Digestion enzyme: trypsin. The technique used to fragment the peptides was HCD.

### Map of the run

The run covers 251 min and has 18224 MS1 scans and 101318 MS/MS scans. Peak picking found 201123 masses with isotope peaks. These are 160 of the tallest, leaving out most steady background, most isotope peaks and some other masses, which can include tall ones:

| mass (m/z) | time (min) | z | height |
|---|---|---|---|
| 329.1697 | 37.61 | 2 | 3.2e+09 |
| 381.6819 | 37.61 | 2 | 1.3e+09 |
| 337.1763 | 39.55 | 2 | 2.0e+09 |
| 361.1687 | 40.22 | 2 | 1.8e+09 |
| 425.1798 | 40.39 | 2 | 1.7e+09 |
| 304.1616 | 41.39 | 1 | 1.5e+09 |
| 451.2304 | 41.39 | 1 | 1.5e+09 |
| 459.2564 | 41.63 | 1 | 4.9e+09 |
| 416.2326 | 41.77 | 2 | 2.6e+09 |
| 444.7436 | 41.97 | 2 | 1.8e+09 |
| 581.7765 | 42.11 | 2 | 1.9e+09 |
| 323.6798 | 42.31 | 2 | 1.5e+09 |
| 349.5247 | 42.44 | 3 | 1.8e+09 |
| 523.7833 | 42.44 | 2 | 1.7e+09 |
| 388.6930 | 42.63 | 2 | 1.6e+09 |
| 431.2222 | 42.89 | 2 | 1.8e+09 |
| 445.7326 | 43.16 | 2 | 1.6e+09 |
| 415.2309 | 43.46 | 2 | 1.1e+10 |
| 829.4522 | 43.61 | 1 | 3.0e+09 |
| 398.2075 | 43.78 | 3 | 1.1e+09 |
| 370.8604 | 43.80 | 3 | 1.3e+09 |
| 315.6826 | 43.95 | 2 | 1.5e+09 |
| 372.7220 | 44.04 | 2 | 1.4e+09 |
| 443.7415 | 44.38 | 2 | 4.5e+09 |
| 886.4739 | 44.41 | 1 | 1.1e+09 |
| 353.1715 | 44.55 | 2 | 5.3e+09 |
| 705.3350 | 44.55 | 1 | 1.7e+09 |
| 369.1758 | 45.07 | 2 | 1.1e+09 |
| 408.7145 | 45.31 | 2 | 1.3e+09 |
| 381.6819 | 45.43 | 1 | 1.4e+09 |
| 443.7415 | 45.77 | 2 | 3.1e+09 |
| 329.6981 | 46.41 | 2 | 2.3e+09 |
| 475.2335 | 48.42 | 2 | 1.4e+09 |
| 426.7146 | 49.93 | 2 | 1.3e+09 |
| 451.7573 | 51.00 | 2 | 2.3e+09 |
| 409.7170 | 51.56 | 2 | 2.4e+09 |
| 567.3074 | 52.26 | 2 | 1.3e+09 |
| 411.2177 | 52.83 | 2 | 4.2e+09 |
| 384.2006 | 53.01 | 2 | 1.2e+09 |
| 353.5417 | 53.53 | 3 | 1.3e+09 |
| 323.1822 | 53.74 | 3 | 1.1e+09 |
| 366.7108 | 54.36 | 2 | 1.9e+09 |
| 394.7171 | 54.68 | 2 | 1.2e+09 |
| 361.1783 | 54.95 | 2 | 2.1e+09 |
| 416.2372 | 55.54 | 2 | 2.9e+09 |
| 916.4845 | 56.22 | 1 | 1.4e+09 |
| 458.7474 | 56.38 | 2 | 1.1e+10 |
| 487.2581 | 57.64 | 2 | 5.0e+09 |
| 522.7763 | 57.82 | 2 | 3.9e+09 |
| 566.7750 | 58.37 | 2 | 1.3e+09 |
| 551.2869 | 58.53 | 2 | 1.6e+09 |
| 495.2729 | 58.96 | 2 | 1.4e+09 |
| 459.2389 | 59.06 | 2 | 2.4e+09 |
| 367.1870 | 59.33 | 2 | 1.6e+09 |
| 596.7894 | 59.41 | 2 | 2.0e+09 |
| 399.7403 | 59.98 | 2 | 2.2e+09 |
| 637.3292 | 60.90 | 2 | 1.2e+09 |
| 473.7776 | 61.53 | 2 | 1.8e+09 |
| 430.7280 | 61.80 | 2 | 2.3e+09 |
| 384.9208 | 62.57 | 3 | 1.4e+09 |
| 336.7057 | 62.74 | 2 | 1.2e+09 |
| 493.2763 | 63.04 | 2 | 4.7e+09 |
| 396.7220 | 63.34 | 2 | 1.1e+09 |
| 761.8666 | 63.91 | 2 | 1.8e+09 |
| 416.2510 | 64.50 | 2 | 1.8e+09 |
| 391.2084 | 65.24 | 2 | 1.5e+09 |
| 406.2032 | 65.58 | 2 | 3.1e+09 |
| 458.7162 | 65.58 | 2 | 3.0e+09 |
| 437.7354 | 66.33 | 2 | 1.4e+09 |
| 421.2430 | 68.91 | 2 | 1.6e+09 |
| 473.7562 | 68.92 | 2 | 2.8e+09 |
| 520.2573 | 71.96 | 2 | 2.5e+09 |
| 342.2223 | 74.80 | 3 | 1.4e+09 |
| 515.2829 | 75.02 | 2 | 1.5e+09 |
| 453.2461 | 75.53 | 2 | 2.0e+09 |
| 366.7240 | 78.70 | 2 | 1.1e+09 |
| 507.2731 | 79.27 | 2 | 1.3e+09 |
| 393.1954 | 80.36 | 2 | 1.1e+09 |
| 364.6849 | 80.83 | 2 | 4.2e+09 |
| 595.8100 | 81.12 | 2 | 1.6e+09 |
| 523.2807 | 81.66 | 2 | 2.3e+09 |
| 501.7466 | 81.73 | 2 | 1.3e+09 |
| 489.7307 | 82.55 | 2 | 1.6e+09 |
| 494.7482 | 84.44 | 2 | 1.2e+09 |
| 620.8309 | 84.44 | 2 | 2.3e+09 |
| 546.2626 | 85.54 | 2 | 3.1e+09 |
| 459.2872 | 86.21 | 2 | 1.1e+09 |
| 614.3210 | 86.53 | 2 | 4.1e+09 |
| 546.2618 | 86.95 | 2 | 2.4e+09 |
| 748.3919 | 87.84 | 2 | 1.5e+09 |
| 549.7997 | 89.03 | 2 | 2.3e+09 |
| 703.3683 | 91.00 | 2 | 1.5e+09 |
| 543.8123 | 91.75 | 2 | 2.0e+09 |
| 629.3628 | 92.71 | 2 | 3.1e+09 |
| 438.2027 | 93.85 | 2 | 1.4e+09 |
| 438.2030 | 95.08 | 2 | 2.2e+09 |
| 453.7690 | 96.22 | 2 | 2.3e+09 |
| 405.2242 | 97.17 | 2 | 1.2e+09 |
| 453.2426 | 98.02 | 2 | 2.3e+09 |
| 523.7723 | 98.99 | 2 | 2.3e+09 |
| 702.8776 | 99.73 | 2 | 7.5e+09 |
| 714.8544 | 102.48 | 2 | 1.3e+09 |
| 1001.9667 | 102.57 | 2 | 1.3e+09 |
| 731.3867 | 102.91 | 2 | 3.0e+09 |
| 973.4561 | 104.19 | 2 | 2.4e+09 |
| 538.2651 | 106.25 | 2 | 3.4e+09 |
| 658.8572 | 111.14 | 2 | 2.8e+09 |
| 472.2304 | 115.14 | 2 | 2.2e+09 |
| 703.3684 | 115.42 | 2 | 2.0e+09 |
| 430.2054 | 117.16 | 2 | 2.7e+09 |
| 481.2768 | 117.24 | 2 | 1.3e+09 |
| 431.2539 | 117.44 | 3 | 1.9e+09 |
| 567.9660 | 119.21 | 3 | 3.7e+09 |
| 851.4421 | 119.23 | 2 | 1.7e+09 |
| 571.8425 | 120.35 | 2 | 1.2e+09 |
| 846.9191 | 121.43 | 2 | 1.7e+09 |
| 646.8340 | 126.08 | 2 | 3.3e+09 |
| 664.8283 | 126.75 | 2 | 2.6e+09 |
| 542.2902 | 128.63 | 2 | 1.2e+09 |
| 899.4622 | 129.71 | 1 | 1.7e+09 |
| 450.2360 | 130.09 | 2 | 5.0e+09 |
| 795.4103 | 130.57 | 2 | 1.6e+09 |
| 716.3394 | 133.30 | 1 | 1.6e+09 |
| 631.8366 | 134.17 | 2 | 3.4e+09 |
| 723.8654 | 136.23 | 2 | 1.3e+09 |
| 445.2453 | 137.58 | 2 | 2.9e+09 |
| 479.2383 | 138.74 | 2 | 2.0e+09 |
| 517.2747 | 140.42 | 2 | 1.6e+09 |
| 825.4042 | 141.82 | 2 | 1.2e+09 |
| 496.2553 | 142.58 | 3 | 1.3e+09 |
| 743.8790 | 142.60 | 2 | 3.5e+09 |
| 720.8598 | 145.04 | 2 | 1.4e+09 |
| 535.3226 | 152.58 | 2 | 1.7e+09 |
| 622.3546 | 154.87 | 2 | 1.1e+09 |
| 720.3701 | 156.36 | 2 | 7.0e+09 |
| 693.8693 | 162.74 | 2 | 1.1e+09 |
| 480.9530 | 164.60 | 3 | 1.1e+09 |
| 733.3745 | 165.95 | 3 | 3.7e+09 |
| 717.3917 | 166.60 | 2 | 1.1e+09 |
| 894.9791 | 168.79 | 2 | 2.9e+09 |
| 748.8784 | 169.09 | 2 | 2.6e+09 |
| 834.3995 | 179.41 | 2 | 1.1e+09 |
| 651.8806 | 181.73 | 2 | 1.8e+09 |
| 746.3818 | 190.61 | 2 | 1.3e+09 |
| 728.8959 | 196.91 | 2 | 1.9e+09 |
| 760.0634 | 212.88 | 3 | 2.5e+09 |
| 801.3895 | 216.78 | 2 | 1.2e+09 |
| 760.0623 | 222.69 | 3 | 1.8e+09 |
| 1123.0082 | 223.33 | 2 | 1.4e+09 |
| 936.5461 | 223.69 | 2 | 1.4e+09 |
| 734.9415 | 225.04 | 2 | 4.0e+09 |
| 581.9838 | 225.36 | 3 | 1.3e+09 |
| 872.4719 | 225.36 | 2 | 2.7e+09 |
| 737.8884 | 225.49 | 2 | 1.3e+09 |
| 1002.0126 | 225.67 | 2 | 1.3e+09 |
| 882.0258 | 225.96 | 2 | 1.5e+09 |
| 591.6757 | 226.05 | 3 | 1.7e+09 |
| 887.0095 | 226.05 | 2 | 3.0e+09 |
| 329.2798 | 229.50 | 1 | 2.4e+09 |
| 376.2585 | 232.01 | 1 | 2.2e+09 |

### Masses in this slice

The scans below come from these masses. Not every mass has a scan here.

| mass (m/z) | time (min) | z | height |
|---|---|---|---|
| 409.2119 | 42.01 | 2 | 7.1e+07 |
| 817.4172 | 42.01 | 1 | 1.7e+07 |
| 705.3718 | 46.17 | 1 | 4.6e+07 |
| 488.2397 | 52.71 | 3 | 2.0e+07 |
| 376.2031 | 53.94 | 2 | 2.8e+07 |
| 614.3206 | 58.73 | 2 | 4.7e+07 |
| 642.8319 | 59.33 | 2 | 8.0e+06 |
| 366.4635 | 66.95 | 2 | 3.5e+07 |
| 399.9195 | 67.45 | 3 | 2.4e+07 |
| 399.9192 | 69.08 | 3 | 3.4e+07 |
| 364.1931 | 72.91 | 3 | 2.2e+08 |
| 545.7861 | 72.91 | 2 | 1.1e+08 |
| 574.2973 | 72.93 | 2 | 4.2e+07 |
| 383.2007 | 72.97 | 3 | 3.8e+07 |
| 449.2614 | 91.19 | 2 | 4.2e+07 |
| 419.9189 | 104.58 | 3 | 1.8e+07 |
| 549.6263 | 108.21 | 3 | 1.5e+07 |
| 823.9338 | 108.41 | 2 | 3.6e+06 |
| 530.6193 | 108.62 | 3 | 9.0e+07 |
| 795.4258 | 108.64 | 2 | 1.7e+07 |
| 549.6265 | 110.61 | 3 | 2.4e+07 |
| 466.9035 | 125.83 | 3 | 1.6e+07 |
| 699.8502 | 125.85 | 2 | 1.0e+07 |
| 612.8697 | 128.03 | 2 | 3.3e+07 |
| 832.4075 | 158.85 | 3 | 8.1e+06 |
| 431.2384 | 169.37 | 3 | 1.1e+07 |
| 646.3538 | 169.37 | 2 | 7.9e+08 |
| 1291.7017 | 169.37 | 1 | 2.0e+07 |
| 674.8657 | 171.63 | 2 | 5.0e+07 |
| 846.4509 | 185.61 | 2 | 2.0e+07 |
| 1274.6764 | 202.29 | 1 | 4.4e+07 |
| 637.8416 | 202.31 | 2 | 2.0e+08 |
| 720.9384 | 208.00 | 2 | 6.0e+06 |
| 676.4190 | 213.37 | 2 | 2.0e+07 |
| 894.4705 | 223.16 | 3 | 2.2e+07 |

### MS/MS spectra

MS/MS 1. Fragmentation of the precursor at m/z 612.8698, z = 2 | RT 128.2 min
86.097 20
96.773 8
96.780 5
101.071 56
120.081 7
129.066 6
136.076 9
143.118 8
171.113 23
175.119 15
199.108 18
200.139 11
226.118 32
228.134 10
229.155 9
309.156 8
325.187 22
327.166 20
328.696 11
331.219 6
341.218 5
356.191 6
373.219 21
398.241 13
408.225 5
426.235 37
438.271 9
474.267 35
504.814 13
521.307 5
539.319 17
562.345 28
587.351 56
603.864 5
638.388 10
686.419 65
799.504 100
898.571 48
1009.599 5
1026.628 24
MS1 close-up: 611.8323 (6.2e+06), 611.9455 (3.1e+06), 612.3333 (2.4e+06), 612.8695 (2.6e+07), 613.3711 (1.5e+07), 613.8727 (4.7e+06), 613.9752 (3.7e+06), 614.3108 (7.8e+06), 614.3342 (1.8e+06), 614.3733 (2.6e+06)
Fragment assignments: 175.119 is y1 +R | 373.219 is y3 +PT | 474.267 is y4 +T | 587.351 is y5 +L | 686.419 is y6 +V | 799.504 is y7 +L | 898.571 is y8 +V | 1026.628 is y9 +Q | 562.345 is y10²⁺ +P | 199.108 is b2 +TP | 327.166 is b3 +Q | 426.235 is b4 +V | 539.319 is b5 +L | 638.388 is b6 +V | 356.191 is y3-NH3 | 1009.599 is y9-NH3 | 504.814 is y9-H2O²⁺ | 309.156 is b3-H2O | 408.225 is b4-H2O | 521.307 is b5-H2O | 171.113 is a2 | 398.241 is a4 | 603.864 is prec-H2O²⁺ | 200.139 is QV-CO internal | 226.118 is PQ internal | 228.134 is QV internal | 325.187 is PQV internal | 341.218 is QVL internal | 438.271 is PQVL internal | 86.097 is imm(L/I) | 101.071 is imm(Q)
Top hit: TPQVLVLTPTR 99%

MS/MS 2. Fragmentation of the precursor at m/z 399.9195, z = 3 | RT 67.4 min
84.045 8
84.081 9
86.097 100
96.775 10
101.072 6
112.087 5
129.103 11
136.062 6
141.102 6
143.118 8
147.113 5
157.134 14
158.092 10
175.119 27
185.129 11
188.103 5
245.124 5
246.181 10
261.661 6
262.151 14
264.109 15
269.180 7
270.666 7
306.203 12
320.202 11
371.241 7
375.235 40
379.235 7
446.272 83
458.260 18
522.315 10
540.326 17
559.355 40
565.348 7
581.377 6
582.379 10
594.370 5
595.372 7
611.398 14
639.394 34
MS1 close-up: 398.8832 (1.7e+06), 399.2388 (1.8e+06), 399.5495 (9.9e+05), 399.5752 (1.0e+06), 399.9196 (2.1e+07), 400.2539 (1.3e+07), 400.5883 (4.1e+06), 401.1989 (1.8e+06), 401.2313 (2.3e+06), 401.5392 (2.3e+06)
Fragment assignments: 175.119 is y1 +R | 262.151 is y2 +S | 375.235 is y3 +L | 446.272 is y4 +A | 559.355 is y5 +L | 540.326 is b4 | 270.666 is b4²⁺ | 639.394 is b5 +V | 320.202 is b5²⁺ | 158.092 is y1-NH3 | 245.124 is y2-NH3 | 522.315 is b4-H2O | 261.661 is b4-H2O²⁺ | 611.398 is a5 | 157.134 is LA-CO internal | 185.129 is LA internal | 84.081 is imm(K-NH3) | 86.097 is imm(L/I) | 112.087 is imm(R-NH3)
Top hit: (cam)-KRPTVLALSR 65% / something else 35%

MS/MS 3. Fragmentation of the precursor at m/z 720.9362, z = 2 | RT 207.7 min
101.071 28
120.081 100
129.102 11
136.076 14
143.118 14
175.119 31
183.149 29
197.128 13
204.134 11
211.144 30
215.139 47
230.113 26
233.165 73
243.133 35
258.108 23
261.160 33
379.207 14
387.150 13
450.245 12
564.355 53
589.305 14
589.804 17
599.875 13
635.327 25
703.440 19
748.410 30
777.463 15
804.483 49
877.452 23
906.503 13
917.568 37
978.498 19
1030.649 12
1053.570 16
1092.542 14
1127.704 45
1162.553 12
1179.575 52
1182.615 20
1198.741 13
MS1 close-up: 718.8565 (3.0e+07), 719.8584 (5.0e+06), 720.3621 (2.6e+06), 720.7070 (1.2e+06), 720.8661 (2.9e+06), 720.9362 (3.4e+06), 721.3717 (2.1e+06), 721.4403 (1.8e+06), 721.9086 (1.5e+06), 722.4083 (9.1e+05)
Fragment assignments: 204.134 is y2 +GK | 703.440 is y7 | 804.483 is y8 +T | 917.568 is y9 +L | 1030.649 is y10 +L | 1127.704 is y11 +P | 564.355 is y11²⁺ | 1198.741 is y12 +A | 599.875 is y12²⁺ | 243.133 is b2 +EI | 129.102 is y1-H2O | 215.139 is a2
Top hit: EIAPLLTATLLTGK 99%

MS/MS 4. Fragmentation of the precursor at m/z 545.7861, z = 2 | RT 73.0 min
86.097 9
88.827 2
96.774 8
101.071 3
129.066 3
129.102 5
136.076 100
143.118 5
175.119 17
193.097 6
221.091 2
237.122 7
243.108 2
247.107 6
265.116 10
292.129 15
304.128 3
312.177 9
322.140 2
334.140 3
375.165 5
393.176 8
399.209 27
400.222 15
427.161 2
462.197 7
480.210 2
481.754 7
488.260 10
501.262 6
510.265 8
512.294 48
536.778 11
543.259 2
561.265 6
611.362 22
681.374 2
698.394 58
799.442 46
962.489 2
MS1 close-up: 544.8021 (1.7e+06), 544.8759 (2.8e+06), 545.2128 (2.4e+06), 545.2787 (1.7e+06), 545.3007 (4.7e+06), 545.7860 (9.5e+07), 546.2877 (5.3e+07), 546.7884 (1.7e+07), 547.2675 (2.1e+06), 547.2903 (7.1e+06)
Fragment assignments: 175.119 is y1 +R | 312.177 is y2 +H | 399.209 is y3 +S | 512.294 is y4 +I | 611.362 is y5 +V | 698.394 is y6 +S | 799.442 is y7 +T | 400.222 is y7²⁺ | 481.754 is y8²⁺ +Y | 510.265 is y9²⁺ +G | 129.066 is b2 +AG | 292.129 is b3 +Y | 393.176 is b4 +T | 480.210 is b5 +S | 681.374 is y6-NH3 | 501.262 is y9-H2O²⁺ | 375.165 is b4-H2O | 462.197 is b5-H2O | 561.265 is b6-H2O | 101.071 is a2 | 536.778 is prec-H2O²⁺ | 193.097 is GY-CO internal | 221.091 is GY internal | 237.122 is YT-CO internal | 247.107 is YT-H2O internal | 265.116 is YT internal | 304.128 is GYT-H2O internal | 322.140 is GYT internal | 86.097 is imm(L/I) | 136.076 is imm(Y)
Top hit: AGYTSVISHR 99%

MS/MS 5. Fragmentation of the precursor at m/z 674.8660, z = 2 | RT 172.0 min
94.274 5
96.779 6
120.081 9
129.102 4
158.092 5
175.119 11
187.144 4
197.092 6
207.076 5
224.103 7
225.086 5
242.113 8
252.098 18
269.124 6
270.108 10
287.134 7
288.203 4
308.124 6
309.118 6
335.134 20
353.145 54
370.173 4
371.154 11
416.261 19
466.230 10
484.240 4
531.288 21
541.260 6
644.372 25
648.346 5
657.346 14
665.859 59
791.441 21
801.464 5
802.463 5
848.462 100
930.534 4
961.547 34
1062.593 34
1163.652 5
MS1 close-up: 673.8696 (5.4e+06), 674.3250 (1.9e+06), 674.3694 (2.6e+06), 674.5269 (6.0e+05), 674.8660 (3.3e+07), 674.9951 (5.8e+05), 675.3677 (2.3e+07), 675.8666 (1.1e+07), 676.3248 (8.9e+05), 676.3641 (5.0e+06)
Fragment assignments: 175.119 is y1 +R | 288.203 is y2 +L | 416.261 is y3 +Q | 531.288 is y4 +D | 644.372 is y5 +I | 791.441 is y6 +F | 848.462 is y7 +G | 961.547 is y8 +L | 1062.593 is y9 +T | 1163.652 is y10 +T | 287.134 is b2 +(cam)-QT | 269.124 is b2-H2O | 270.108 is b2-NH3 | 370.173 is b3-H2O | 371.154 is b3-NH3 | 484.240 is b4-NH3 | 541.260 is b5-NH3 | 158.092 is a1 | 665.859 is prec-H2O²⁺ | 120.081 is imm(F)
Top hit: (cam)-QTTLGFIDQLR 70% / something else 30%

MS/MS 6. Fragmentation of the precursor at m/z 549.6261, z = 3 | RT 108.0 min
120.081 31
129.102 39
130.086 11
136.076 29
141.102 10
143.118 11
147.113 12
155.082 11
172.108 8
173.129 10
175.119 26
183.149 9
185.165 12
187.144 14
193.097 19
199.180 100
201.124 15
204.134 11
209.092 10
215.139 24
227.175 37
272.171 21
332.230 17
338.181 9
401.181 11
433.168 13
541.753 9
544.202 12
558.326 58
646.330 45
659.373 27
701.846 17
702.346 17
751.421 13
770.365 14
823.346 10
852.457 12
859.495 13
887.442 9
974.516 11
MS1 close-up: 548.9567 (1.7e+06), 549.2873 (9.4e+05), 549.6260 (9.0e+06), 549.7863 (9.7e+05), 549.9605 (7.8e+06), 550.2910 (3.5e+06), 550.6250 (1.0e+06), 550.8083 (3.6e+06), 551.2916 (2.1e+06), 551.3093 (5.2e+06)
Fragment assignments: 147.113 is y1 +K | 332.230 is y2 +K(cam) | 558.326 is y4 +PE | 659.373 is y5 +T | 859.495 is y7 +SL | 974.516 is y8 +D | 646.330 is y11²⁺ +PGY | 227.175 is b2 +LI | 129.102 is y1-H2O | 130.086 is y1-NH3 | 701.846 is y12-H2O²⁺ | 770.365 is b7-H2O | 199.180 is a2 | 155.082 is PG internal | 173.129 is SL-CO internal | 187.144 is LT-CO internal | 201.124 is SL internal | 215.139 is LT internal | 136.076 is imm(Y) | 702.346 is y12-H2O²⁺ M+1
Top hit: LIEPGYDSLTPEK(cam)K 75% / something else 25%

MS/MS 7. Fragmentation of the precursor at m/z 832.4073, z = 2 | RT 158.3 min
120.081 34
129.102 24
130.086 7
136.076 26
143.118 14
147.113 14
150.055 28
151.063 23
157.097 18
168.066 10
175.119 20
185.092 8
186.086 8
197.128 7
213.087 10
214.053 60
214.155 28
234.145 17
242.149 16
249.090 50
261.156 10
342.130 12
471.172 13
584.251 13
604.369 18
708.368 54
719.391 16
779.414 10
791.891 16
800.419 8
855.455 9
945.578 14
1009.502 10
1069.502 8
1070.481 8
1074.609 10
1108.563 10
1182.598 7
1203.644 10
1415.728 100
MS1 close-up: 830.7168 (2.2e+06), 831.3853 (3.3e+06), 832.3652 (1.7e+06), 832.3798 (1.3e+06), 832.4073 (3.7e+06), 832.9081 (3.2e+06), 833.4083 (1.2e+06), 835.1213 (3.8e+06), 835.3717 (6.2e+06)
Fragment assignments: none made
Top hit: unidentified

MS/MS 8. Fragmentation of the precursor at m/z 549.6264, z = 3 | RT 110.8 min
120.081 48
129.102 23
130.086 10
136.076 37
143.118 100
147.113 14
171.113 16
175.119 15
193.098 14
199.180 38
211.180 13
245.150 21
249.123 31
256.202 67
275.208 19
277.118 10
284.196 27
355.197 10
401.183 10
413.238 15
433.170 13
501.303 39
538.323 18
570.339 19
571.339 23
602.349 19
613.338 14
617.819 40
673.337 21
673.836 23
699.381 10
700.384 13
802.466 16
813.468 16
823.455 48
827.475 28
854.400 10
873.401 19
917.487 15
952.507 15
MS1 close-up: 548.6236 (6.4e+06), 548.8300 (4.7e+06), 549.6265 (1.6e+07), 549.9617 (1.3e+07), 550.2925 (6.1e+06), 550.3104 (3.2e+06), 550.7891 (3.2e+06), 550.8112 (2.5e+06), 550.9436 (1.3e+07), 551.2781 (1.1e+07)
Fragment assignments: 147.113 is y1 +K | 275.208 is y2 +K | 501.303 is y4 +PE | 602.349 is y5 +T | 802.466 is y7 +SL | 917.487 is y8 +D | 617.819 is y11²⁺ +PGY | 171.113 is b1 +(cam)-L | 284.196 is b2 +I | 413.238 is b3 +E | 129.102 is y1-H2O | 130.086 is y1-NH3 | 673.337 is y12-H2O²⁺ | 143.118 is a1 | 256.202 is a2 | 355.197 is PEK internal | 433.170 is PGYD internal | 136.076 is imm(Y) | 673.836 is y12-H2O²⁺ M+1
Top hit: (cam)-LIEPGYDSLTPEKK 85% / something else 15%

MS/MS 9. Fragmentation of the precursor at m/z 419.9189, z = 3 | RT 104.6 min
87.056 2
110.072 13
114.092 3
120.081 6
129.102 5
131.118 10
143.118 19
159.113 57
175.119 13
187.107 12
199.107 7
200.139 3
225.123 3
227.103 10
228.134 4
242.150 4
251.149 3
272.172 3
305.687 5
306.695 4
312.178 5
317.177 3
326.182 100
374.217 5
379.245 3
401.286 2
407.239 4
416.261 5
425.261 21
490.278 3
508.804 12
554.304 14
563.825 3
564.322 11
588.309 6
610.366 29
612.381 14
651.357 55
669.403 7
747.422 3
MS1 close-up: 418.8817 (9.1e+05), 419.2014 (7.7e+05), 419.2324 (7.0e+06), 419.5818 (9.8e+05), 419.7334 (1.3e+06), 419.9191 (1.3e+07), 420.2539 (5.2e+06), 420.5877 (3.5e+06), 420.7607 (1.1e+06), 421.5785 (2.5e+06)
Fragment assignments: none made
Top hit: unidentified

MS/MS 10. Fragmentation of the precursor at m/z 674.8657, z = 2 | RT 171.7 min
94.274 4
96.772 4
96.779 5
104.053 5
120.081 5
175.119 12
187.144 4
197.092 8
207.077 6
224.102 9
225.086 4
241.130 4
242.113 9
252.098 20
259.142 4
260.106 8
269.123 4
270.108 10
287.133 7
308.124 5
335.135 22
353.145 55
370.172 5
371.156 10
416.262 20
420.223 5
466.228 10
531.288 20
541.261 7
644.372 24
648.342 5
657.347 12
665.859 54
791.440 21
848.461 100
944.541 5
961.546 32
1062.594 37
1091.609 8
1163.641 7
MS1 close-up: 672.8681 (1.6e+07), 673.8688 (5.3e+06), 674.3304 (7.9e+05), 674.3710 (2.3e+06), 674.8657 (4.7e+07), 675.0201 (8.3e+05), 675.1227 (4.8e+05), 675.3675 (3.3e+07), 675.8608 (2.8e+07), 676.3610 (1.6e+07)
Fragment assignments: 175.119 is y1 +R | 416.262 is y3 +QL | 531.288 is y4 +D | 644.372 is y5 +I | 791.440 is y6 +F | 848.461 is y7 +G | 961.546 is y8 +L | 1062.594 is y9 +T | 1163.641 is y10 +T | 287.133 is b2 +(cam)-QT | 269.123 is b2-H2O | 270.108 is b2-NH3 | 370.172 is b3-H2O | 371.156 is b3-NH3 | 541.261 is b5-NH3 | 259.142 is a2 | 665.859 is prec-H2O²⁺ | 120.081 is imm(F)
Top hit: (cam)-QTTLGFIDQLR 75% / something else 25%

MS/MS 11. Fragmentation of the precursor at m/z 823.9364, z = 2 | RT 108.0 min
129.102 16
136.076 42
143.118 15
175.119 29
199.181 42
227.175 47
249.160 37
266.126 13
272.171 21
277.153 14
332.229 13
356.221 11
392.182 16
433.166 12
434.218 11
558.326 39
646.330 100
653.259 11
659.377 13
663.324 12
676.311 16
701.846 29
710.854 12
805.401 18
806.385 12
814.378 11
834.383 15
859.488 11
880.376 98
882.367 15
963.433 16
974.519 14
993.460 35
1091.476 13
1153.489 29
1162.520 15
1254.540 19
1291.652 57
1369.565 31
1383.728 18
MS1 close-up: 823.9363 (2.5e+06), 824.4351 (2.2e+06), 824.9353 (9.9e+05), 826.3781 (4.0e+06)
Fragment assignments: 332.229 is y2 +K(cam)K | 558.326 is y4 +PE | 659.377 is y5 +T | 859.488 is y7 +SL | 974.519 is y8 +D | 1291.652 is y11 +PGY | 646.330 is y11²⁺ | 710.854 is y12²⁺ +E | 227.175 is b2 +LI | 356.221 is b3 +E | 129.102 is y1-H2O | 701.846 is y12-H2O²⁺ | 199.181 is a2 | 136.076 is imm(Y)
Top hit: LIEPGYDSLTPEK(cam)K 75% / something else 25%

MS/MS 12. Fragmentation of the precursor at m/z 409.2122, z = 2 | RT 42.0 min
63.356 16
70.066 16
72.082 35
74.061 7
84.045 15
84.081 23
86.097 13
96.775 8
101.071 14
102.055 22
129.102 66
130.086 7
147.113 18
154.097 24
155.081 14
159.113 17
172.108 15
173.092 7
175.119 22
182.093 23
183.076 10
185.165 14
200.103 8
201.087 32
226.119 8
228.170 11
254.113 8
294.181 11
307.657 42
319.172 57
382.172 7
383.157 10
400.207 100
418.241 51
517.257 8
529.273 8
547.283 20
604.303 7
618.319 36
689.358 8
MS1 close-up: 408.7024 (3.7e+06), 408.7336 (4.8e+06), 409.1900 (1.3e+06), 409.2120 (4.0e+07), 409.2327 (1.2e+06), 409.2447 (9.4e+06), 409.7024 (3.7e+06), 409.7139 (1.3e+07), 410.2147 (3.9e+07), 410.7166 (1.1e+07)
Fragment assignments: 175.119 is y1 +R | 319.172 is y3 +GS | 418.241 is y4 +V | 547.283 is y5 +E | 618.319 is y6 +A | 689.358 is y7 +A | 200.103 is b2 +QA | 529.273 is y5-H2O | 182.093 is b2-H2O | 183.076 is b2-NH3 | 254.113 is b3-NH3 | 382.172 is b4-H2O | 383.157 is b4-NH3 | 101.071 is a1 | 172.108 is a2 | 400.207 is prec-H2O²⁺ | 173.092 is AE-CO internal | 201.087 is AE internal | 72.082 is imm(V) | 84.045 is imm(E-H2O) | 102.055 is imm(E)
Top hit: QAAEVGSR 99%

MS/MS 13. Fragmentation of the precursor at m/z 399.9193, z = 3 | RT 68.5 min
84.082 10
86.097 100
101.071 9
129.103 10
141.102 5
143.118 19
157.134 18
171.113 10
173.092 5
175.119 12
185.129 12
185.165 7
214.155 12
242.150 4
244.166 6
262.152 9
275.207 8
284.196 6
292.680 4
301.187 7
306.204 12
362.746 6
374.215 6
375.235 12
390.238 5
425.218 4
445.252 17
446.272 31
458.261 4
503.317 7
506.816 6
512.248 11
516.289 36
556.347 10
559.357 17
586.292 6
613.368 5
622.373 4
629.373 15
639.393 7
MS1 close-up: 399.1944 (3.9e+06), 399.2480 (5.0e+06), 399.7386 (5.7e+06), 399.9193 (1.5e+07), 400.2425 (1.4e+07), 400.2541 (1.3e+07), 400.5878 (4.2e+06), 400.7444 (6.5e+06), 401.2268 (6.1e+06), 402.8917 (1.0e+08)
Fragment assignments: 175.119 is y1 +R | 262.152 is y2 +S | 375.235 is y3 +L | 446.272 is y4 +A | 559.357 is y5 +L | 506.816 is y9²⁺ | 639.393 is b5 | 622.373 is b5-NH3 | 503.317 is b9-H2O²⁺ | 157.134 is LA-CO internal | 185.129 is LA internal | 284.196 is VLA internal | 84.082 is imm(K-NH3) | 86.097 is imm(L/I)
Top hit: (cam)-KRPTVLALSR 55% / K(cam)RPTVLALSR 20% / something else 25%
The peaks do not settle the modification site.

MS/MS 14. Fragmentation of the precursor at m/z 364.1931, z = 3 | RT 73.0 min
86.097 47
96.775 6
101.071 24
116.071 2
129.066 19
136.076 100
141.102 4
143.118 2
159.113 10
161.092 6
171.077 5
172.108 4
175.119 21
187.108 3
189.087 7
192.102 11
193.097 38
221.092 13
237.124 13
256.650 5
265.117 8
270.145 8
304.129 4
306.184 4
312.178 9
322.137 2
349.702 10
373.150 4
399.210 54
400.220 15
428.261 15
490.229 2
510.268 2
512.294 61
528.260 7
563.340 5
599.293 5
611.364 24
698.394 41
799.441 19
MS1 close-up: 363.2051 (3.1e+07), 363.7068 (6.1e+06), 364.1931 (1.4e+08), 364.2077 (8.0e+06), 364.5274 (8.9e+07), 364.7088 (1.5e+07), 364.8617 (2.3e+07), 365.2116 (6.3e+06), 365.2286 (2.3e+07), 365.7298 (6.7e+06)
Same neutral mass as scan 4, at another charge and at about the same time. The peaks in common include that scan's y2, y3, y4, y5, y6, y7, y7²⁺ and y9²⁺.
Fragment assignments: 175.119 is y1 +R | 312.178 is y2 +H | 399.210 is y3 +S | 512.294 is y4 +I | 256.650 is y4²⁺ | 611.364 is y5 +V | 306.184 is y5²⁺ | 698.394 is y6 +S | 349.702 is y6²⁺ | 799.441 is y7 +T | 400.220 is y7²⁺ | 510.268 is y9²⁺ +GY | 129.066 is b2 +AG | 101.071 is a2 | 159.113 is SV-CO internal | 161.092 is TS-CO internal | 171.077 is TS-H2O internal | 187.108 is SV internal | 189.087 is TS internal | 193.097 is GY-CO internal | 221.092 is GY internal | 237.124 is YT-CO internal | 265.117 is YT internal | 304.129 is GYT-H2O internal | 322.137 is GYT internal | 86.097 is imm(L/I) | 136.076 is imm(Y)
Top hit: AGYTSVISHR 99%

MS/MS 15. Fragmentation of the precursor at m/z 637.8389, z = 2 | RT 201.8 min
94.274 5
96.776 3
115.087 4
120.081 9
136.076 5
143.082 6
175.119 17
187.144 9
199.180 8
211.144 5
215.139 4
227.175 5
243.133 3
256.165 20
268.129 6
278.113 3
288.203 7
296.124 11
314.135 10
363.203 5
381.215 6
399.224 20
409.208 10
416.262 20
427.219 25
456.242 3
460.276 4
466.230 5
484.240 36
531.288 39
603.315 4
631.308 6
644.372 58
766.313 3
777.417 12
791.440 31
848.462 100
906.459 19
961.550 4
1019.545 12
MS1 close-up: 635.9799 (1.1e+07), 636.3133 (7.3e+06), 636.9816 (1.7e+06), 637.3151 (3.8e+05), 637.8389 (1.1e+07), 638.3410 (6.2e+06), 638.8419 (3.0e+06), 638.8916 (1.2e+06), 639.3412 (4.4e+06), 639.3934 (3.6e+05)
Fragment assignments: 175.119 is y1 +R | 288.203 is y2 +L | 416.262 is y3 +Q | 531.288 is y4 +D | 644.372 is y5 +I | 791.440 is y6 +F | 848.462 is y7 +G | 961.550 is y8 +L | 314.135 is b3 +(pyro)-QTT | 427.219 is b4 +L | 484.240 is b5 +G | 631.308 is b6 +F | 296.124 is b3-H2O | 409.208 is b4-H2O | 466.230 is b5-H2O | 399.224 is a4 | 456.242 is a5 | 603.315 is a6 | 187.144 is TL-CO internal | 215.139 is TL internal | 120.081 is imm(F)
Top hit: (pyro)-QTTLGFIDQLR 99%

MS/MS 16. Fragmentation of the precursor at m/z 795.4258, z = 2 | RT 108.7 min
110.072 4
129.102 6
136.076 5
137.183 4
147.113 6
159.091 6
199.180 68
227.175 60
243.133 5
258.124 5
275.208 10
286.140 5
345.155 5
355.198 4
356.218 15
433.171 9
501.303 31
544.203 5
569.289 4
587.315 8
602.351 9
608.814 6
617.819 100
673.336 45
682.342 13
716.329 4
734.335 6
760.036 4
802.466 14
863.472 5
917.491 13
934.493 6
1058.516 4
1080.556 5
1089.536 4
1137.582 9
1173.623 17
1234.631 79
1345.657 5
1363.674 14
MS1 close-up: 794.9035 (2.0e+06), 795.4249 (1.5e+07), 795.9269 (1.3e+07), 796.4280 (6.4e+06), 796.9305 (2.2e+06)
Against scan 8, this peptide measures about 57.02 Da lighter. Shared peaks include scan 8's y1, y2, y4, y5, y7, y8 and y11²⁺. Shifted by that mass: that scan's b2 to 227.175, b3 to 356.218.
Fragment assignments: 147.113 is y1 +K | 275.208 is y2 +K | 501.303 is y4 +PE | 602.351 is y5 +T | 802.466 is y7 +SL | 917.491 is y8 +D | 1080.556 is y9 +Y | 1137.582 is y10 +G | 569.289 is y10²⁺ | 1234.631 is y11 +P | 617.819 is y11²⁺ | 1363.674 is y12 +E | 682.342 is y12²⁺ | 227.175 is b2 +LI | 356.218 is b3 +E | 1089.536 is b10 | 129.102 is y1-H2O | 608.814 is y11-H2O²⁺ | 1345.657 is y12-H2O | 673.336 is y12-H2O²⁺ | 199.180 is a2 | 243.133 is IE internal | 355.198 is PEK internal | 433.171 is PGYD internal | 136.076 is imm(Y)
Top hit: LIEPGYDSLTPEKK 99%

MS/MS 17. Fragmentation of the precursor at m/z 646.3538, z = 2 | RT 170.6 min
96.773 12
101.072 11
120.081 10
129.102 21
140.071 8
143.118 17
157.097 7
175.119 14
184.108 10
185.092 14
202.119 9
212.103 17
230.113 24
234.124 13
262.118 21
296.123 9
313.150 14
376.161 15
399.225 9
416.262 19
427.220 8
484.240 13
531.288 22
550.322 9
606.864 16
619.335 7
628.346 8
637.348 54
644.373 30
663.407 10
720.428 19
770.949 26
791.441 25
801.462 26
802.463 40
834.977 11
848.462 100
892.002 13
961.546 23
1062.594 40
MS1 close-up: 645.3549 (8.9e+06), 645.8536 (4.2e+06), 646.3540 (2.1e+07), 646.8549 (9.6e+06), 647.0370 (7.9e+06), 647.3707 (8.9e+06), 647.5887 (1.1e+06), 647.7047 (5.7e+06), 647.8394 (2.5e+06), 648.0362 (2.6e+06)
Against scan 15, this peptide measures about 17.03 Da heavier. Recurring here: scan 15's y1, y3, y4, y5, y6, y7 and y8.
Fragment assignments: 175.119 is y1 +R | 416.262 is y3 +QL | 531.288 is y4 +D | 644.373 is y5 +I | 791.441 is y6 +F | 848.462 is y7 +G | 961.546 is y8 +L | 1062.594 is y9 +T | 230.113 is b2 +QT | 212.103 is b2-H2O | 313.150 is b3-H2O | 427.220 is b4-NH3 | 484.240 is b5-NH3 | 101.072 is a1 | 202.119 is a2 | 637.348 is prec-H2O²⁺ | 120.081 is imm(F)
Top hit: QTTLGFIDQLR 99%

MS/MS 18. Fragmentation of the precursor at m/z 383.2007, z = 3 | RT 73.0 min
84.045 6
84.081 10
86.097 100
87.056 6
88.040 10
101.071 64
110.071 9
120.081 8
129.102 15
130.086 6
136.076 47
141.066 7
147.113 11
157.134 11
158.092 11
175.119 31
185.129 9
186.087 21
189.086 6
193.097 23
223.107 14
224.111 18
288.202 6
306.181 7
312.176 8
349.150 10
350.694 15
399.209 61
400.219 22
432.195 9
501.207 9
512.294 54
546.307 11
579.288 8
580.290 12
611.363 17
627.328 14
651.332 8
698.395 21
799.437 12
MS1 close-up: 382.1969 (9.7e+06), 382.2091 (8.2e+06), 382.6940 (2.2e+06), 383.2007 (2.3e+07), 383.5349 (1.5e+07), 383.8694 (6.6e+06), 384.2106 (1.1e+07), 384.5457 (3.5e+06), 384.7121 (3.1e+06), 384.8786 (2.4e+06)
Compared with scan 4, this peptide measures about 57.02 Da heavier. The peaks in common include that scan's y1, y2, y3, y4, y5, y6 and y7. Moved by the same mass: scan 4's b2 to 186.087, b3 to 349.150.
Fragment assignments: 175.119 is y1 +R | 312.176 is y2 +H | 399.209 is y3 +S | 512.294 is y4 +I | 611.363 is y5 +V | 306.181 is y5²⁺ | 698.395 is y6 +S | 799.437 is y7 +T | 186.087 is b2 +(cam)-AG | 349.150 is b3 +Y | 101.071 is a1 | 158.092 is a2 | 189.086 is TS internal | 86.097 is imm(L/I) | 110.071 is imm(H) | 136.076 is imm(Y)
Top hit: (cam)-AGYTSVISHR 70% / something else 30%

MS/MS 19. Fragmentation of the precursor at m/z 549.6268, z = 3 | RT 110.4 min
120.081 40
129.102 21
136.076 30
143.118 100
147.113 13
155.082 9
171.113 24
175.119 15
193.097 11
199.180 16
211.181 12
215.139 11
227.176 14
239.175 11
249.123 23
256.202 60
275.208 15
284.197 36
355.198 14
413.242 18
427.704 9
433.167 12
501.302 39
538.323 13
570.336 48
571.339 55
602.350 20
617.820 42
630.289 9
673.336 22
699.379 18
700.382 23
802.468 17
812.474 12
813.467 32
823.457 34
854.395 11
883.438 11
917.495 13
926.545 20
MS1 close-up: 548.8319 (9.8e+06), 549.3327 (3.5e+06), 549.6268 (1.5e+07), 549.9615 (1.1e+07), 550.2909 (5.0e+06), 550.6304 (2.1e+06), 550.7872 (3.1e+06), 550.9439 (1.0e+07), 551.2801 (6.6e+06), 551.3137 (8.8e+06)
Same precursor as scan 8 and at about the same time. The peaks in common include scan 8's b3, y1, y2, y4, y5, y7, y8 and y11²⁺.
Fragment assignments: 147.113 is y1 +K | 275.208 is y2 +K | 501.302 is y4 +PE | 602.350 is y5 +T | 802.468 is y7 +SL | 917.495 is y8 +D | 617.820 is y11²⁺ +PGY | 171.113 is b1 +(cam)-L | 284.197 is b2 +I | 413.242 is b3 +E | 129.102 is y1-H2O | 673.336 is y12-H2O²⁺ | 143.118 is a1 | 256.202 is a2 | 155.082 is PG internal | 215.139 is LT internal | 355.198 is PEK internal | 136.076 is imm(Y)
Top hit: (cam)-LIEPGYDSLTPEKK 85% / something else 15%

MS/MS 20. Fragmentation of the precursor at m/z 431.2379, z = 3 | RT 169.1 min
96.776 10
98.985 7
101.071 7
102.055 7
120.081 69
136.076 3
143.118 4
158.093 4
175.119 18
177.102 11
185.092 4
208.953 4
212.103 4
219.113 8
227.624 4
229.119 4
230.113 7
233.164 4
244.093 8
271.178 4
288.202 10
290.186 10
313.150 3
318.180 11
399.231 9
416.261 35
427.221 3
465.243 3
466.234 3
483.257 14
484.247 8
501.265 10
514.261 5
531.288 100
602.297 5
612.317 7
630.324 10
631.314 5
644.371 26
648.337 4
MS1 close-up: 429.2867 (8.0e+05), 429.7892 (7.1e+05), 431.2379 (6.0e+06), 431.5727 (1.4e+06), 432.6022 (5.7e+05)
Same neutral mass as scan 17, in a different charge state. Recurring here: that scan's b2, y1, y3, y4 and y5.
Fragment assignments: 175.119 is y1 +R | 288.202 is y2 +L | 416.261 is y3 +Q | 531.288 is y4 +D | 644.371 is y5 +I | 230.113 is b2 +QT | 501.265 is b5 +TLG | 648.337 is b6 +F | 158.093 is y1-NH3 | 271.178 is y2-NH3 | 399.231 is y3-NH3 | 514.261 is y4-NH3 | 212.103 is b2-H2O | 313.150 is b3-H2O | 427.221 is b4-NH3 | 483.257 is b5-H2O | 630.324 is b6-H2O | 631.314 is b6-NH3 | 101.071 is a1 | 229.119 is ID internal | 244.093 is DQ internal | 318.180 is LGF internal | 120.081 is imm(F)
Top hit: QTTLGFIDQLR 99%

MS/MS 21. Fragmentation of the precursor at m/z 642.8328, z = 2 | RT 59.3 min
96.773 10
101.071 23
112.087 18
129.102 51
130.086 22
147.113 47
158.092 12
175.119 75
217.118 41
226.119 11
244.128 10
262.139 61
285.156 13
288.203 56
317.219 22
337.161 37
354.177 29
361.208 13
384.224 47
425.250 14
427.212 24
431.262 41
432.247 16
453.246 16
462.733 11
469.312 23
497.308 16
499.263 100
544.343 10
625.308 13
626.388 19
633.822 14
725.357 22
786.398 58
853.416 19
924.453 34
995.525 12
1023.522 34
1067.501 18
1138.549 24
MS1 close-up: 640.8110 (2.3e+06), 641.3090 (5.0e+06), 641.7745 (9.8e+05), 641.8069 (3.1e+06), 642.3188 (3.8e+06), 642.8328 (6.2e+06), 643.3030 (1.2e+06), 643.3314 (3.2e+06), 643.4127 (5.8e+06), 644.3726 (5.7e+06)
Fragment assignments: 147.113 is y1 +K | 262.139 is y2 +D | 361.208 is y3 +V | 432.247 is y4 +A | 786.398 is y7 +PEQ | 499.263 is b4 | 725.357 is b6 +PE | 853.416 is b7 +Q | 427.212 is b7²⁺ | 924.453 is b8 +A | 462.733 is b8²⁺ | 1023.522 is b9 +V | 1138.549 is b10 +D | 129.102 is y1-H2O | 130.086 is y1-NH3 | 244.128 is y2-H2O | 354.177 is b6-H2O²⁺ | 101.071 is a1 | 995.525 is a9 | 633.822 is prec-H2O²⁺ | 112.087 is imm(R-NH3)
Top hit: (cam)-ARVDPEQAVDK 50% / ARVD(cam)PEQAVDK 10% / something else 40%
The peaks do not settle the modification site.

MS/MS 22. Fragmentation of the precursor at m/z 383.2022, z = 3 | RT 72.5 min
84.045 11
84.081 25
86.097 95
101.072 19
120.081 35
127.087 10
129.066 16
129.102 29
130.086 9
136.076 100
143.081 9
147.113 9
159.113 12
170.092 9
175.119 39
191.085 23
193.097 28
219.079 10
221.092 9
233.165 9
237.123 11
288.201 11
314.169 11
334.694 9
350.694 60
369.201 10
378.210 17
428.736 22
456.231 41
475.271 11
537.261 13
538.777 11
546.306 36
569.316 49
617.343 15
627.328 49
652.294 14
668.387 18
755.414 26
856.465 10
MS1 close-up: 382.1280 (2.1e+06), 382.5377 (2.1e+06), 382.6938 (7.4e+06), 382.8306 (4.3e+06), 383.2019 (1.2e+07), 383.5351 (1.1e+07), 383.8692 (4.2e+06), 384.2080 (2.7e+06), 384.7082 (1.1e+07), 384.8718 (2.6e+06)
Against scan 4, this peptide measures about 57.03 Da heavier. Shared peaks include scan 4's b2 and y1. Moved by the same mass: that scan's y2 to 369.201, y3 to 456.231, y4 to 569.316, y5 to 668.387, y6 to 755.414.
Fragment assignments: 175.119 is y1 +R | 369.201 is y2 +H(cam) | 456.231 is y3 +S | 569.316 is y4 +I | 668.387 is y5 +V | 334.694 is y5²⁺ | 755.414 is y6 +S | 378.210 is y6²⁺ | 856.465 is y7 +T | 428.736 is y7²⁺ | 538.777 is y9²⁺ +GY | 129.066 is b2 +AG | 101.072 is a2 | 193.097 is GY-CO internal | 221.092 is GY internal | 86.097 is imm(L/I) | 136.076 is imm(Y)
Top hit: AGYTSVISH(cam)R 75% / something else 25%

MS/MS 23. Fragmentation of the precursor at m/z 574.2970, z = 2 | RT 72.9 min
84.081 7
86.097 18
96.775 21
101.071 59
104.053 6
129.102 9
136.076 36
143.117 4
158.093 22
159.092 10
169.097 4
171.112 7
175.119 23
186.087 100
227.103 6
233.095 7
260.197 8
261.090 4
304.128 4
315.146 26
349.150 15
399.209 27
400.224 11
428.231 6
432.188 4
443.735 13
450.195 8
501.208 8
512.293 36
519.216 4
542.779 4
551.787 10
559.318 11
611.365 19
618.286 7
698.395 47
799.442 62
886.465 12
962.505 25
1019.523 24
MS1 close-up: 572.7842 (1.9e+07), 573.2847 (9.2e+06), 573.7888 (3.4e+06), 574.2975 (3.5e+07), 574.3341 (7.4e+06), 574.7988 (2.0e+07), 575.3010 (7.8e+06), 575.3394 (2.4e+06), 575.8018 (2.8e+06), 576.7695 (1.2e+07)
Compared with scan 4, this peptide measures about 57.02 Da heavier. The peaks in common include that scan's y1, y3, y4, y5, y6, y7 and y7²⁺. Shifted by that mass: that scan's b2 to 186.087, b3 to 349.150, b4 to 450.195.
Fragment assignments: 175.119 is y1 +R | 399.209 is y3 +SH | 512.293 is y4 +I | 611.365 is y5 +V | 698.395 is y6 +S | 799.442 is y7 +T | 400.224 is y7²⁺ | 962.505 is y8 +Y | 1019.523 is y9 +G | 186.087 is b2 +(cam)-AG | 349.150 is b3 +Y | 450.195 is b4 +T | 432.188 is b4-H2O | 519.216 is b5-H2O | 618.286 is b6-H2O | 101.071 is a1 | 158.093 is a2 | 86.097 is imm(L/I) | 136.076 is imm(Y)
Top hit: (cam)-AGYTSVISHR 90%

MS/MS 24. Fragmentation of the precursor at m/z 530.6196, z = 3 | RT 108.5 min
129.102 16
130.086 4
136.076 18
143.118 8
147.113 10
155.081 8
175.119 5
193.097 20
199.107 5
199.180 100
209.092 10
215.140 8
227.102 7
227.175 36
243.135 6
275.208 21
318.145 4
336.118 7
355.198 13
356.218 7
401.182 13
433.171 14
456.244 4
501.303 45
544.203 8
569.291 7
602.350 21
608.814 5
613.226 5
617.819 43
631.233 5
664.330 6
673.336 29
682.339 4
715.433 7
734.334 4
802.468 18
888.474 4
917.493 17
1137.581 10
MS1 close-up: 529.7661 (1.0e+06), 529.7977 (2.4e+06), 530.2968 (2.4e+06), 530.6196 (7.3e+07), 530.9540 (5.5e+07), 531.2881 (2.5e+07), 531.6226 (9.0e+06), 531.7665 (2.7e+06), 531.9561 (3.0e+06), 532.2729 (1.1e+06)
Same neutral mass as scan 16, at another charge and at about the same time. Shared peaks include scan 16's y4, y5, y7, y8, y10, y10²⁺, y11²⁺ and y12²⁺.
Fragment assignments: 147.113 is y1 +K | 275.208 is y2 +K | 501.303 is y4 +PE | 602.350 is y5 +T | 715.433 is y6 +L | 802.468 is y7 +S | 917.493 is y8 +D | 1137.581 is y10 +GY | 569.291 is y10²⁺ | 617.819 is y11²⁺ +P | 682.339 is y12²⁺ +E | 227.175 is b2 +LI | 356.218 is b3 +E | 129.102 is y1-H2O | 130.086 is y1-NH3 | 608.814 is y11-H2O²⁺ | 673.336 is y12-H2O²⁺ | 199.180 is a2 | 155.081 is PG internal | 199.107 is TP internal | 209.092 is EP-H2O internal | 215.140 is LT internal | 227.102 is EP internal | 243.135 is IE internal | 318.145 is PGY internal | 336.118 is GYD internal | 355.198 is PEK internal | 433.171 is PGYD internal | 456.244 is TPEK internal | 136.076 is imm(Y)
Top hit: LIEPGYDSLTPEKK 99%

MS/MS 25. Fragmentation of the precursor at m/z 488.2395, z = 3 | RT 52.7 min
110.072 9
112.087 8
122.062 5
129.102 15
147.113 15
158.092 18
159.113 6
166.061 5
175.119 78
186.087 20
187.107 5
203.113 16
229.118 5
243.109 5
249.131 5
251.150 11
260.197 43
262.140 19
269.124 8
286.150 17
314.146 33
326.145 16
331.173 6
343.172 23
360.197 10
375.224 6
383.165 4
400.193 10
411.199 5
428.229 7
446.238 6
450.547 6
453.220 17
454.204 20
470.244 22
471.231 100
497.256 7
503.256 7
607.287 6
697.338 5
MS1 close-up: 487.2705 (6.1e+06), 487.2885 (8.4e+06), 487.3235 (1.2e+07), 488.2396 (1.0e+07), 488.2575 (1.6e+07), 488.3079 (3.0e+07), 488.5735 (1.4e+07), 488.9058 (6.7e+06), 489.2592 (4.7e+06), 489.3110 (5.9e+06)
Fragment assignments: 175.119 is y1 +R | 360.197 is y3 +NA | 497.256 is y4 +H | 249.131 is y4²⁺ | 697.338 is y6 +AE | 450.547 is y12³⁺ | 251.150 is b2 +LH | 158.092 is y1-NH3 | 343.172 is y3-NH3 | 110.072 is imm(H) | 112.087 is imm(R-NH3)
Top hit: LHSVEEAAEHNAR 75% / something else 25%

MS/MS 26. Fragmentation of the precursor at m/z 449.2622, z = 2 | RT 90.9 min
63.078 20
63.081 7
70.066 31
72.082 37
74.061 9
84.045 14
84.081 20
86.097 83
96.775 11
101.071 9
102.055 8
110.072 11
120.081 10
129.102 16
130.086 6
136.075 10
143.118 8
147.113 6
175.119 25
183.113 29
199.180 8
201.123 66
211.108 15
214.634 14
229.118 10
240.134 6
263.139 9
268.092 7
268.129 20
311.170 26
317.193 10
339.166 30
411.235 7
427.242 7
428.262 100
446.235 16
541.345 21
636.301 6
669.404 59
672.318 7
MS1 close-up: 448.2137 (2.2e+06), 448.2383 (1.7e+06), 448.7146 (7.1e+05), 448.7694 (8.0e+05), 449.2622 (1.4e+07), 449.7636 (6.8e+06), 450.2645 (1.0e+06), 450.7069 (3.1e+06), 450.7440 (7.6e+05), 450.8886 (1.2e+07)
Fragment assignments: 175.119 is y1 +R | 428.262 is y4 +PGV | 214.634 is y4²⁺ | 541.345 is y5 +L | 669.404 is y7 +GA | 229.118 is b2 +EV | 411.235 is y4-NH3 | 211.108 is b2-H2O | 268.129 is b3-H2O | 339.166 is b4-H2O | 102.055 is a1 | 201.123 is a2 | 70.066 is imm(P) | 72.082 is imm(V) | 84.045 is imm(E-H2O) | 86.097 is imm(L/I)
Top hit: EVGALPGVR 99%

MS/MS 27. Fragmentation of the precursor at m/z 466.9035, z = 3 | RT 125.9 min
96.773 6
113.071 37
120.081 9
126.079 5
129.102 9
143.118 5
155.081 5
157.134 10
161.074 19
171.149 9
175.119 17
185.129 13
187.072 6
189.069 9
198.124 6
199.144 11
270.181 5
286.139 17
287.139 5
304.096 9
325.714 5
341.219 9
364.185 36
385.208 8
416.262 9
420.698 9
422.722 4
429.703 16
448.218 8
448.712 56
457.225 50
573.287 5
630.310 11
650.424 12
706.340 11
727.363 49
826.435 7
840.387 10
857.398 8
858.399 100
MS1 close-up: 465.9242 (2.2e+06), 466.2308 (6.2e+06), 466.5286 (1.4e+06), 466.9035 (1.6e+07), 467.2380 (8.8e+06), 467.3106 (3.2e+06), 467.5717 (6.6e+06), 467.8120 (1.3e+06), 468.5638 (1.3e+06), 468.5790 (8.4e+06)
Fragment assignments: 175.119 is y1 +R | 573.287 is y5 | 630.310 is y6 +G | 727.363 is y7 +P | 364.185 is y7²⁺ | 826.435 is y8 +V | 189.069 is b2 +GM | 304.096 is b3 +D | 161.074 is a2 | 270.181 is AVV internal | 286.139 is DAV internal | 385.208 is DAVV internal | 120.081 is imm(F)
Top hit: GMDAVVVPGGFGHR 99%

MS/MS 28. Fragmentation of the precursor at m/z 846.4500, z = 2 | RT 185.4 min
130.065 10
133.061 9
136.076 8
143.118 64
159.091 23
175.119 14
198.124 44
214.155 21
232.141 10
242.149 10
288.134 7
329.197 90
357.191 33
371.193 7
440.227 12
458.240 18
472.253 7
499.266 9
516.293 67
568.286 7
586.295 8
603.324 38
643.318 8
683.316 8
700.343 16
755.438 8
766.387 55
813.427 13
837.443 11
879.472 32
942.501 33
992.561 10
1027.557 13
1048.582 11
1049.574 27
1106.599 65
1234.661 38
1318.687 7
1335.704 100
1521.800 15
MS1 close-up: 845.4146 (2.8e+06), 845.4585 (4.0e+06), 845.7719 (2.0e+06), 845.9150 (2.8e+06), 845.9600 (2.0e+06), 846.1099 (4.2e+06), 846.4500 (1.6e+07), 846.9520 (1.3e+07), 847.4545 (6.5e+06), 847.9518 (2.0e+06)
Fragment assignments: none made
Top hit: unidentified

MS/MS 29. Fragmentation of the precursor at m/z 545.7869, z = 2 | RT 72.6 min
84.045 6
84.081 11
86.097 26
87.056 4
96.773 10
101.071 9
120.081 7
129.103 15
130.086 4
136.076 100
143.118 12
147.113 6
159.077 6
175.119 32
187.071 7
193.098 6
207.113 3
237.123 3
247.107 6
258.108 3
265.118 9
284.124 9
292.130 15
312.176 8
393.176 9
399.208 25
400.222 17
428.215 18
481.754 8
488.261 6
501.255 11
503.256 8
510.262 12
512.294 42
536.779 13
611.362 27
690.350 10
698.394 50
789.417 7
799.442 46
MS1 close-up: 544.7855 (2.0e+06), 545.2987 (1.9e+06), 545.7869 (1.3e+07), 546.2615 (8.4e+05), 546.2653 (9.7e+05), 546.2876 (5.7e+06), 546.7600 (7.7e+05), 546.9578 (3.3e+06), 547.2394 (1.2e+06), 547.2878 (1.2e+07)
The same precursor as scan 4 and at about the same time. The peaks in common include that scan's y3, y4, y5, y6, y7, y7²⁺, y8²⁺ and y9²⁺.
Fragment assignments: 175.119 is y1 +R | 312.176 is y2 +H | 399.208 is y3 +S | 512.294 is y4 +I | 611.362 is y5 +V | 698.394 is y6 +S | 799.442 is y7 +T | 400.222 is y7²⁺ | 481.754 is y8²⁺ +Y | 510.262 is y9²⁺ +G | 292.130 is b3 +AGY | 393.176 is b4 +T | 501.255 is y9-H2O²⁺ | 101.071 is a2 | 536.779 is prec-H2O²⁺ | 237.123 is YT-CO internal | 247.107 is YT-H2O internal | 265.118 is YT internal | 86.097 is imm(L/I) | 136.076 is imm(Y)
Top hit: AGYTSVISHR 99%

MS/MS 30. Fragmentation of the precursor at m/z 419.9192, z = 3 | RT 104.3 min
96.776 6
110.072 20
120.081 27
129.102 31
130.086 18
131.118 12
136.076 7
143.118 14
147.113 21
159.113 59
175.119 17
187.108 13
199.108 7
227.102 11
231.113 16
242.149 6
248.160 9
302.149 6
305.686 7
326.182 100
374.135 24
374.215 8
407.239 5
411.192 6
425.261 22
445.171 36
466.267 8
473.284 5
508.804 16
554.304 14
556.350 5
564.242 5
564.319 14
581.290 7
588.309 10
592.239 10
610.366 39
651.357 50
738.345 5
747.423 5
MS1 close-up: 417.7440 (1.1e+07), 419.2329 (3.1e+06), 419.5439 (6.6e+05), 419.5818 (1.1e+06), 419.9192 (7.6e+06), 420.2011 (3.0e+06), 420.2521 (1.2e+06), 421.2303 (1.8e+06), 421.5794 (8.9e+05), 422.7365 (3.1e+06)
Fragment assignments: none made
Top hit: unidentified

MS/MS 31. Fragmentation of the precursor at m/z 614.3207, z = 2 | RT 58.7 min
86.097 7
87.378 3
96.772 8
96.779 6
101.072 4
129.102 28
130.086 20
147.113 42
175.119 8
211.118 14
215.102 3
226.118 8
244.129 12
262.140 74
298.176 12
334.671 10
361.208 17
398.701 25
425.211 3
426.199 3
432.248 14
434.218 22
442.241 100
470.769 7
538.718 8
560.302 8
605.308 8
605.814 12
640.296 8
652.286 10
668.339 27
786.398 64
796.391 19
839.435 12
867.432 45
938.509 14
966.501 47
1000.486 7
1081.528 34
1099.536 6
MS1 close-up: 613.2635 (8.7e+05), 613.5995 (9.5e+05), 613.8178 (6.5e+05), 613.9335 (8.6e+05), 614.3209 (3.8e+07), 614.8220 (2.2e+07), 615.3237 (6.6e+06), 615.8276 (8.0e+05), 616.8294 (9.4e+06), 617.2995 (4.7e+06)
Fragment assignments: 147.113 is y1 +K | 262.140 is y2 +D | 361.208 is y3 +V | 432.248 is y4 +A | 560.302 is y5 +Q | 786.398 is y7 +PE | 1000.486 is y9 +VD | 442.241 is b4 | 668.339 is b6 +PE | 334.671 is b6²⁺ | 796.391 is b7 +Q | 398.701 is b7²⁺ | 867.432 is b8 +A | 434.218 is b8²⁺ | 966.501 is b9 +V | 1081.528 is b10 +D | 129.102 is y1-H2O | 130.086 is y1-NH3 | 244.129 is y2-H2O | 211.118 is b2-NH3 | 425.211 is b4-NH3 | 839.435 is a8 | 938.509 is a9 | 215.102 is VD internal | 426.199 is PEQA internal | 640.296 is PEQAVD internal | 101.072 is imm(Q)
Top hit: ARVDPEQAVDK 99%

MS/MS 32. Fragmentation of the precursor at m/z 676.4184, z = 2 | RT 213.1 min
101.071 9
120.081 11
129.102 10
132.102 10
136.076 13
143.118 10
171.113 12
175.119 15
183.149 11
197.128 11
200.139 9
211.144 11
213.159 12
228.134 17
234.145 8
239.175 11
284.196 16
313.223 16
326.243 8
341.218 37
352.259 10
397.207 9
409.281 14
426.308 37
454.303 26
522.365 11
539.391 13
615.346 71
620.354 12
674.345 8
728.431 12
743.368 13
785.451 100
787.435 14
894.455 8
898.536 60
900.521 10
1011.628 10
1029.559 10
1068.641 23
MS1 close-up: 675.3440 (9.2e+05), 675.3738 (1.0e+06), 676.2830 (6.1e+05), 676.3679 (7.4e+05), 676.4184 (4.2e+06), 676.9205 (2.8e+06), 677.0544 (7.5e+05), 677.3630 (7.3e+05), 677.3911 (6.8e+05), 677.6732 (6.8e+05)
Fragment assignments: 175.119 is y1 +R | 615.346 is y5 | 728.431 is y6 +I | 785.451 is y7 +G | 898.536 is y8 +L | 1011.628 is y9 +L | 1068.641 is y10 +G | 171.113 is b2 +LG | 284.196 is b3 +L | 341.218 is b4 +G | 454.303 is b5 +L | 143.118 is a2 | 313.223 is a4 | 426.308 is a5 | 183.149 is IP-CO internal | 211.144 is IP internal | 228.134 is GLG internal
Top hit: LGLGLLGIPTLER 99%

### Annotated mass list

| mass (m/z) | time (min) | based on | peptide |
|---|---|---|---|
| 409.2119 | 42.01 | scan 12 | QAAEVGSR |
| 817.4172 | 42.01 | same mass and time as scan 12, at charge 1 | QAAEVGSR |
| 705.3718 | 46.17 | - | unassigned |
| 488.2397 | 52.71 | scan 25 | LHSVEEAAEHNAR (uncertain) |
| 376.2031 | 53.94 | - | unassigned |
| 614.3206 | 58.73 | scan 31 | ARVDPEQAVDK |
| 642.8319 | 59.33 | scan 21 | (cam)-ARVDPEQAVDK (uncertain) |
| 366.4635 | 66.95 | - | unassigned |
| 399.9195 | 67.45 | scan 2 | (cam)-KRPTVLALSR (uncertain) |
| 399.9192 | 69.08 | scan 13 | (cam)-KRPTVLALSR (uncertain) |
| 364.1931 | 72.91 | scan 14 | AGYTSVISHR |
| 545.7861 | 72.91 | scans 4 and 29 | AGYTSVISHR |
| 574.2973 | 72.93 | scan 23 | (cam)-AGYTSVISHR |
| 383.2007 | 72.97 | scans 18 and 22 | AGYTSVISH(cam)R (uncertain) |
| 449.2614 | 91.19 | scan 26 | EVGALPGVR |
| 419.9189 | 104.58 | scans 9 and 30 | unassigned |
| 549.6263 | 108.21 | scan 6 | LIEPGYDSLTPEK(cam)K (uncertain) |
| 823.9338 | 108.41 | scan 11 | LIEPGYDSLTPEK(cam)K (uncertain) |
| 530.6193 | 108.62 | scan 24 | LIEPGYDSLTPEKK |
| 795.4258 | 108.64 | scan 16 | LIEPGYDSLTPEKK |
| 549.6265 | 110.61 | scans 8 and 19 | (cam)-LIEPGYDSLTPEKK |
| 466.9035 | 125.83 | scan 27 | GMDAVVVPGGFGHR |
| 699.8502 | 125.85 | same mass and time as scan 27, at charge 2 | GMDAVVVPGGFGHR |
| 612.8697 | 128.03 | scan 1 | TPQVLVLTPTR |
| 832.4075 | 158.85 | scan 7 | unassigned |
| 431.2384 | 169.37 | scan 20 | QTTLGFIDQLR |
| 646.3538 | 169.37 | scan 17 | QTTLGFIDQLR |
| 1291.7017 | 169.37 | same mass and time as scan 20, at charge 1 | QTTLGFIDQLR |
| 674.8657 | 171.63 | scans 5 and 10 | (cam)-QTTLGFIDQLR (uncertain) |
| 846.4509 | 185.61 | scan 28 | unassigned |
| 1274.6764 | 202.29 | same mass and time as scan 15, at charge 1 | (pyro)-QTTLGFIDQLR |
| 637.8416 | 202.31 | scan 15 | (pyro)-QTTLGFIDQLR |
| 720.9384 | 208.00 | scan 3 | EIAPLLTATLLTGK |
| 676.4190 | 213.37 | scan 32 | LGLGLLGIPTLER |
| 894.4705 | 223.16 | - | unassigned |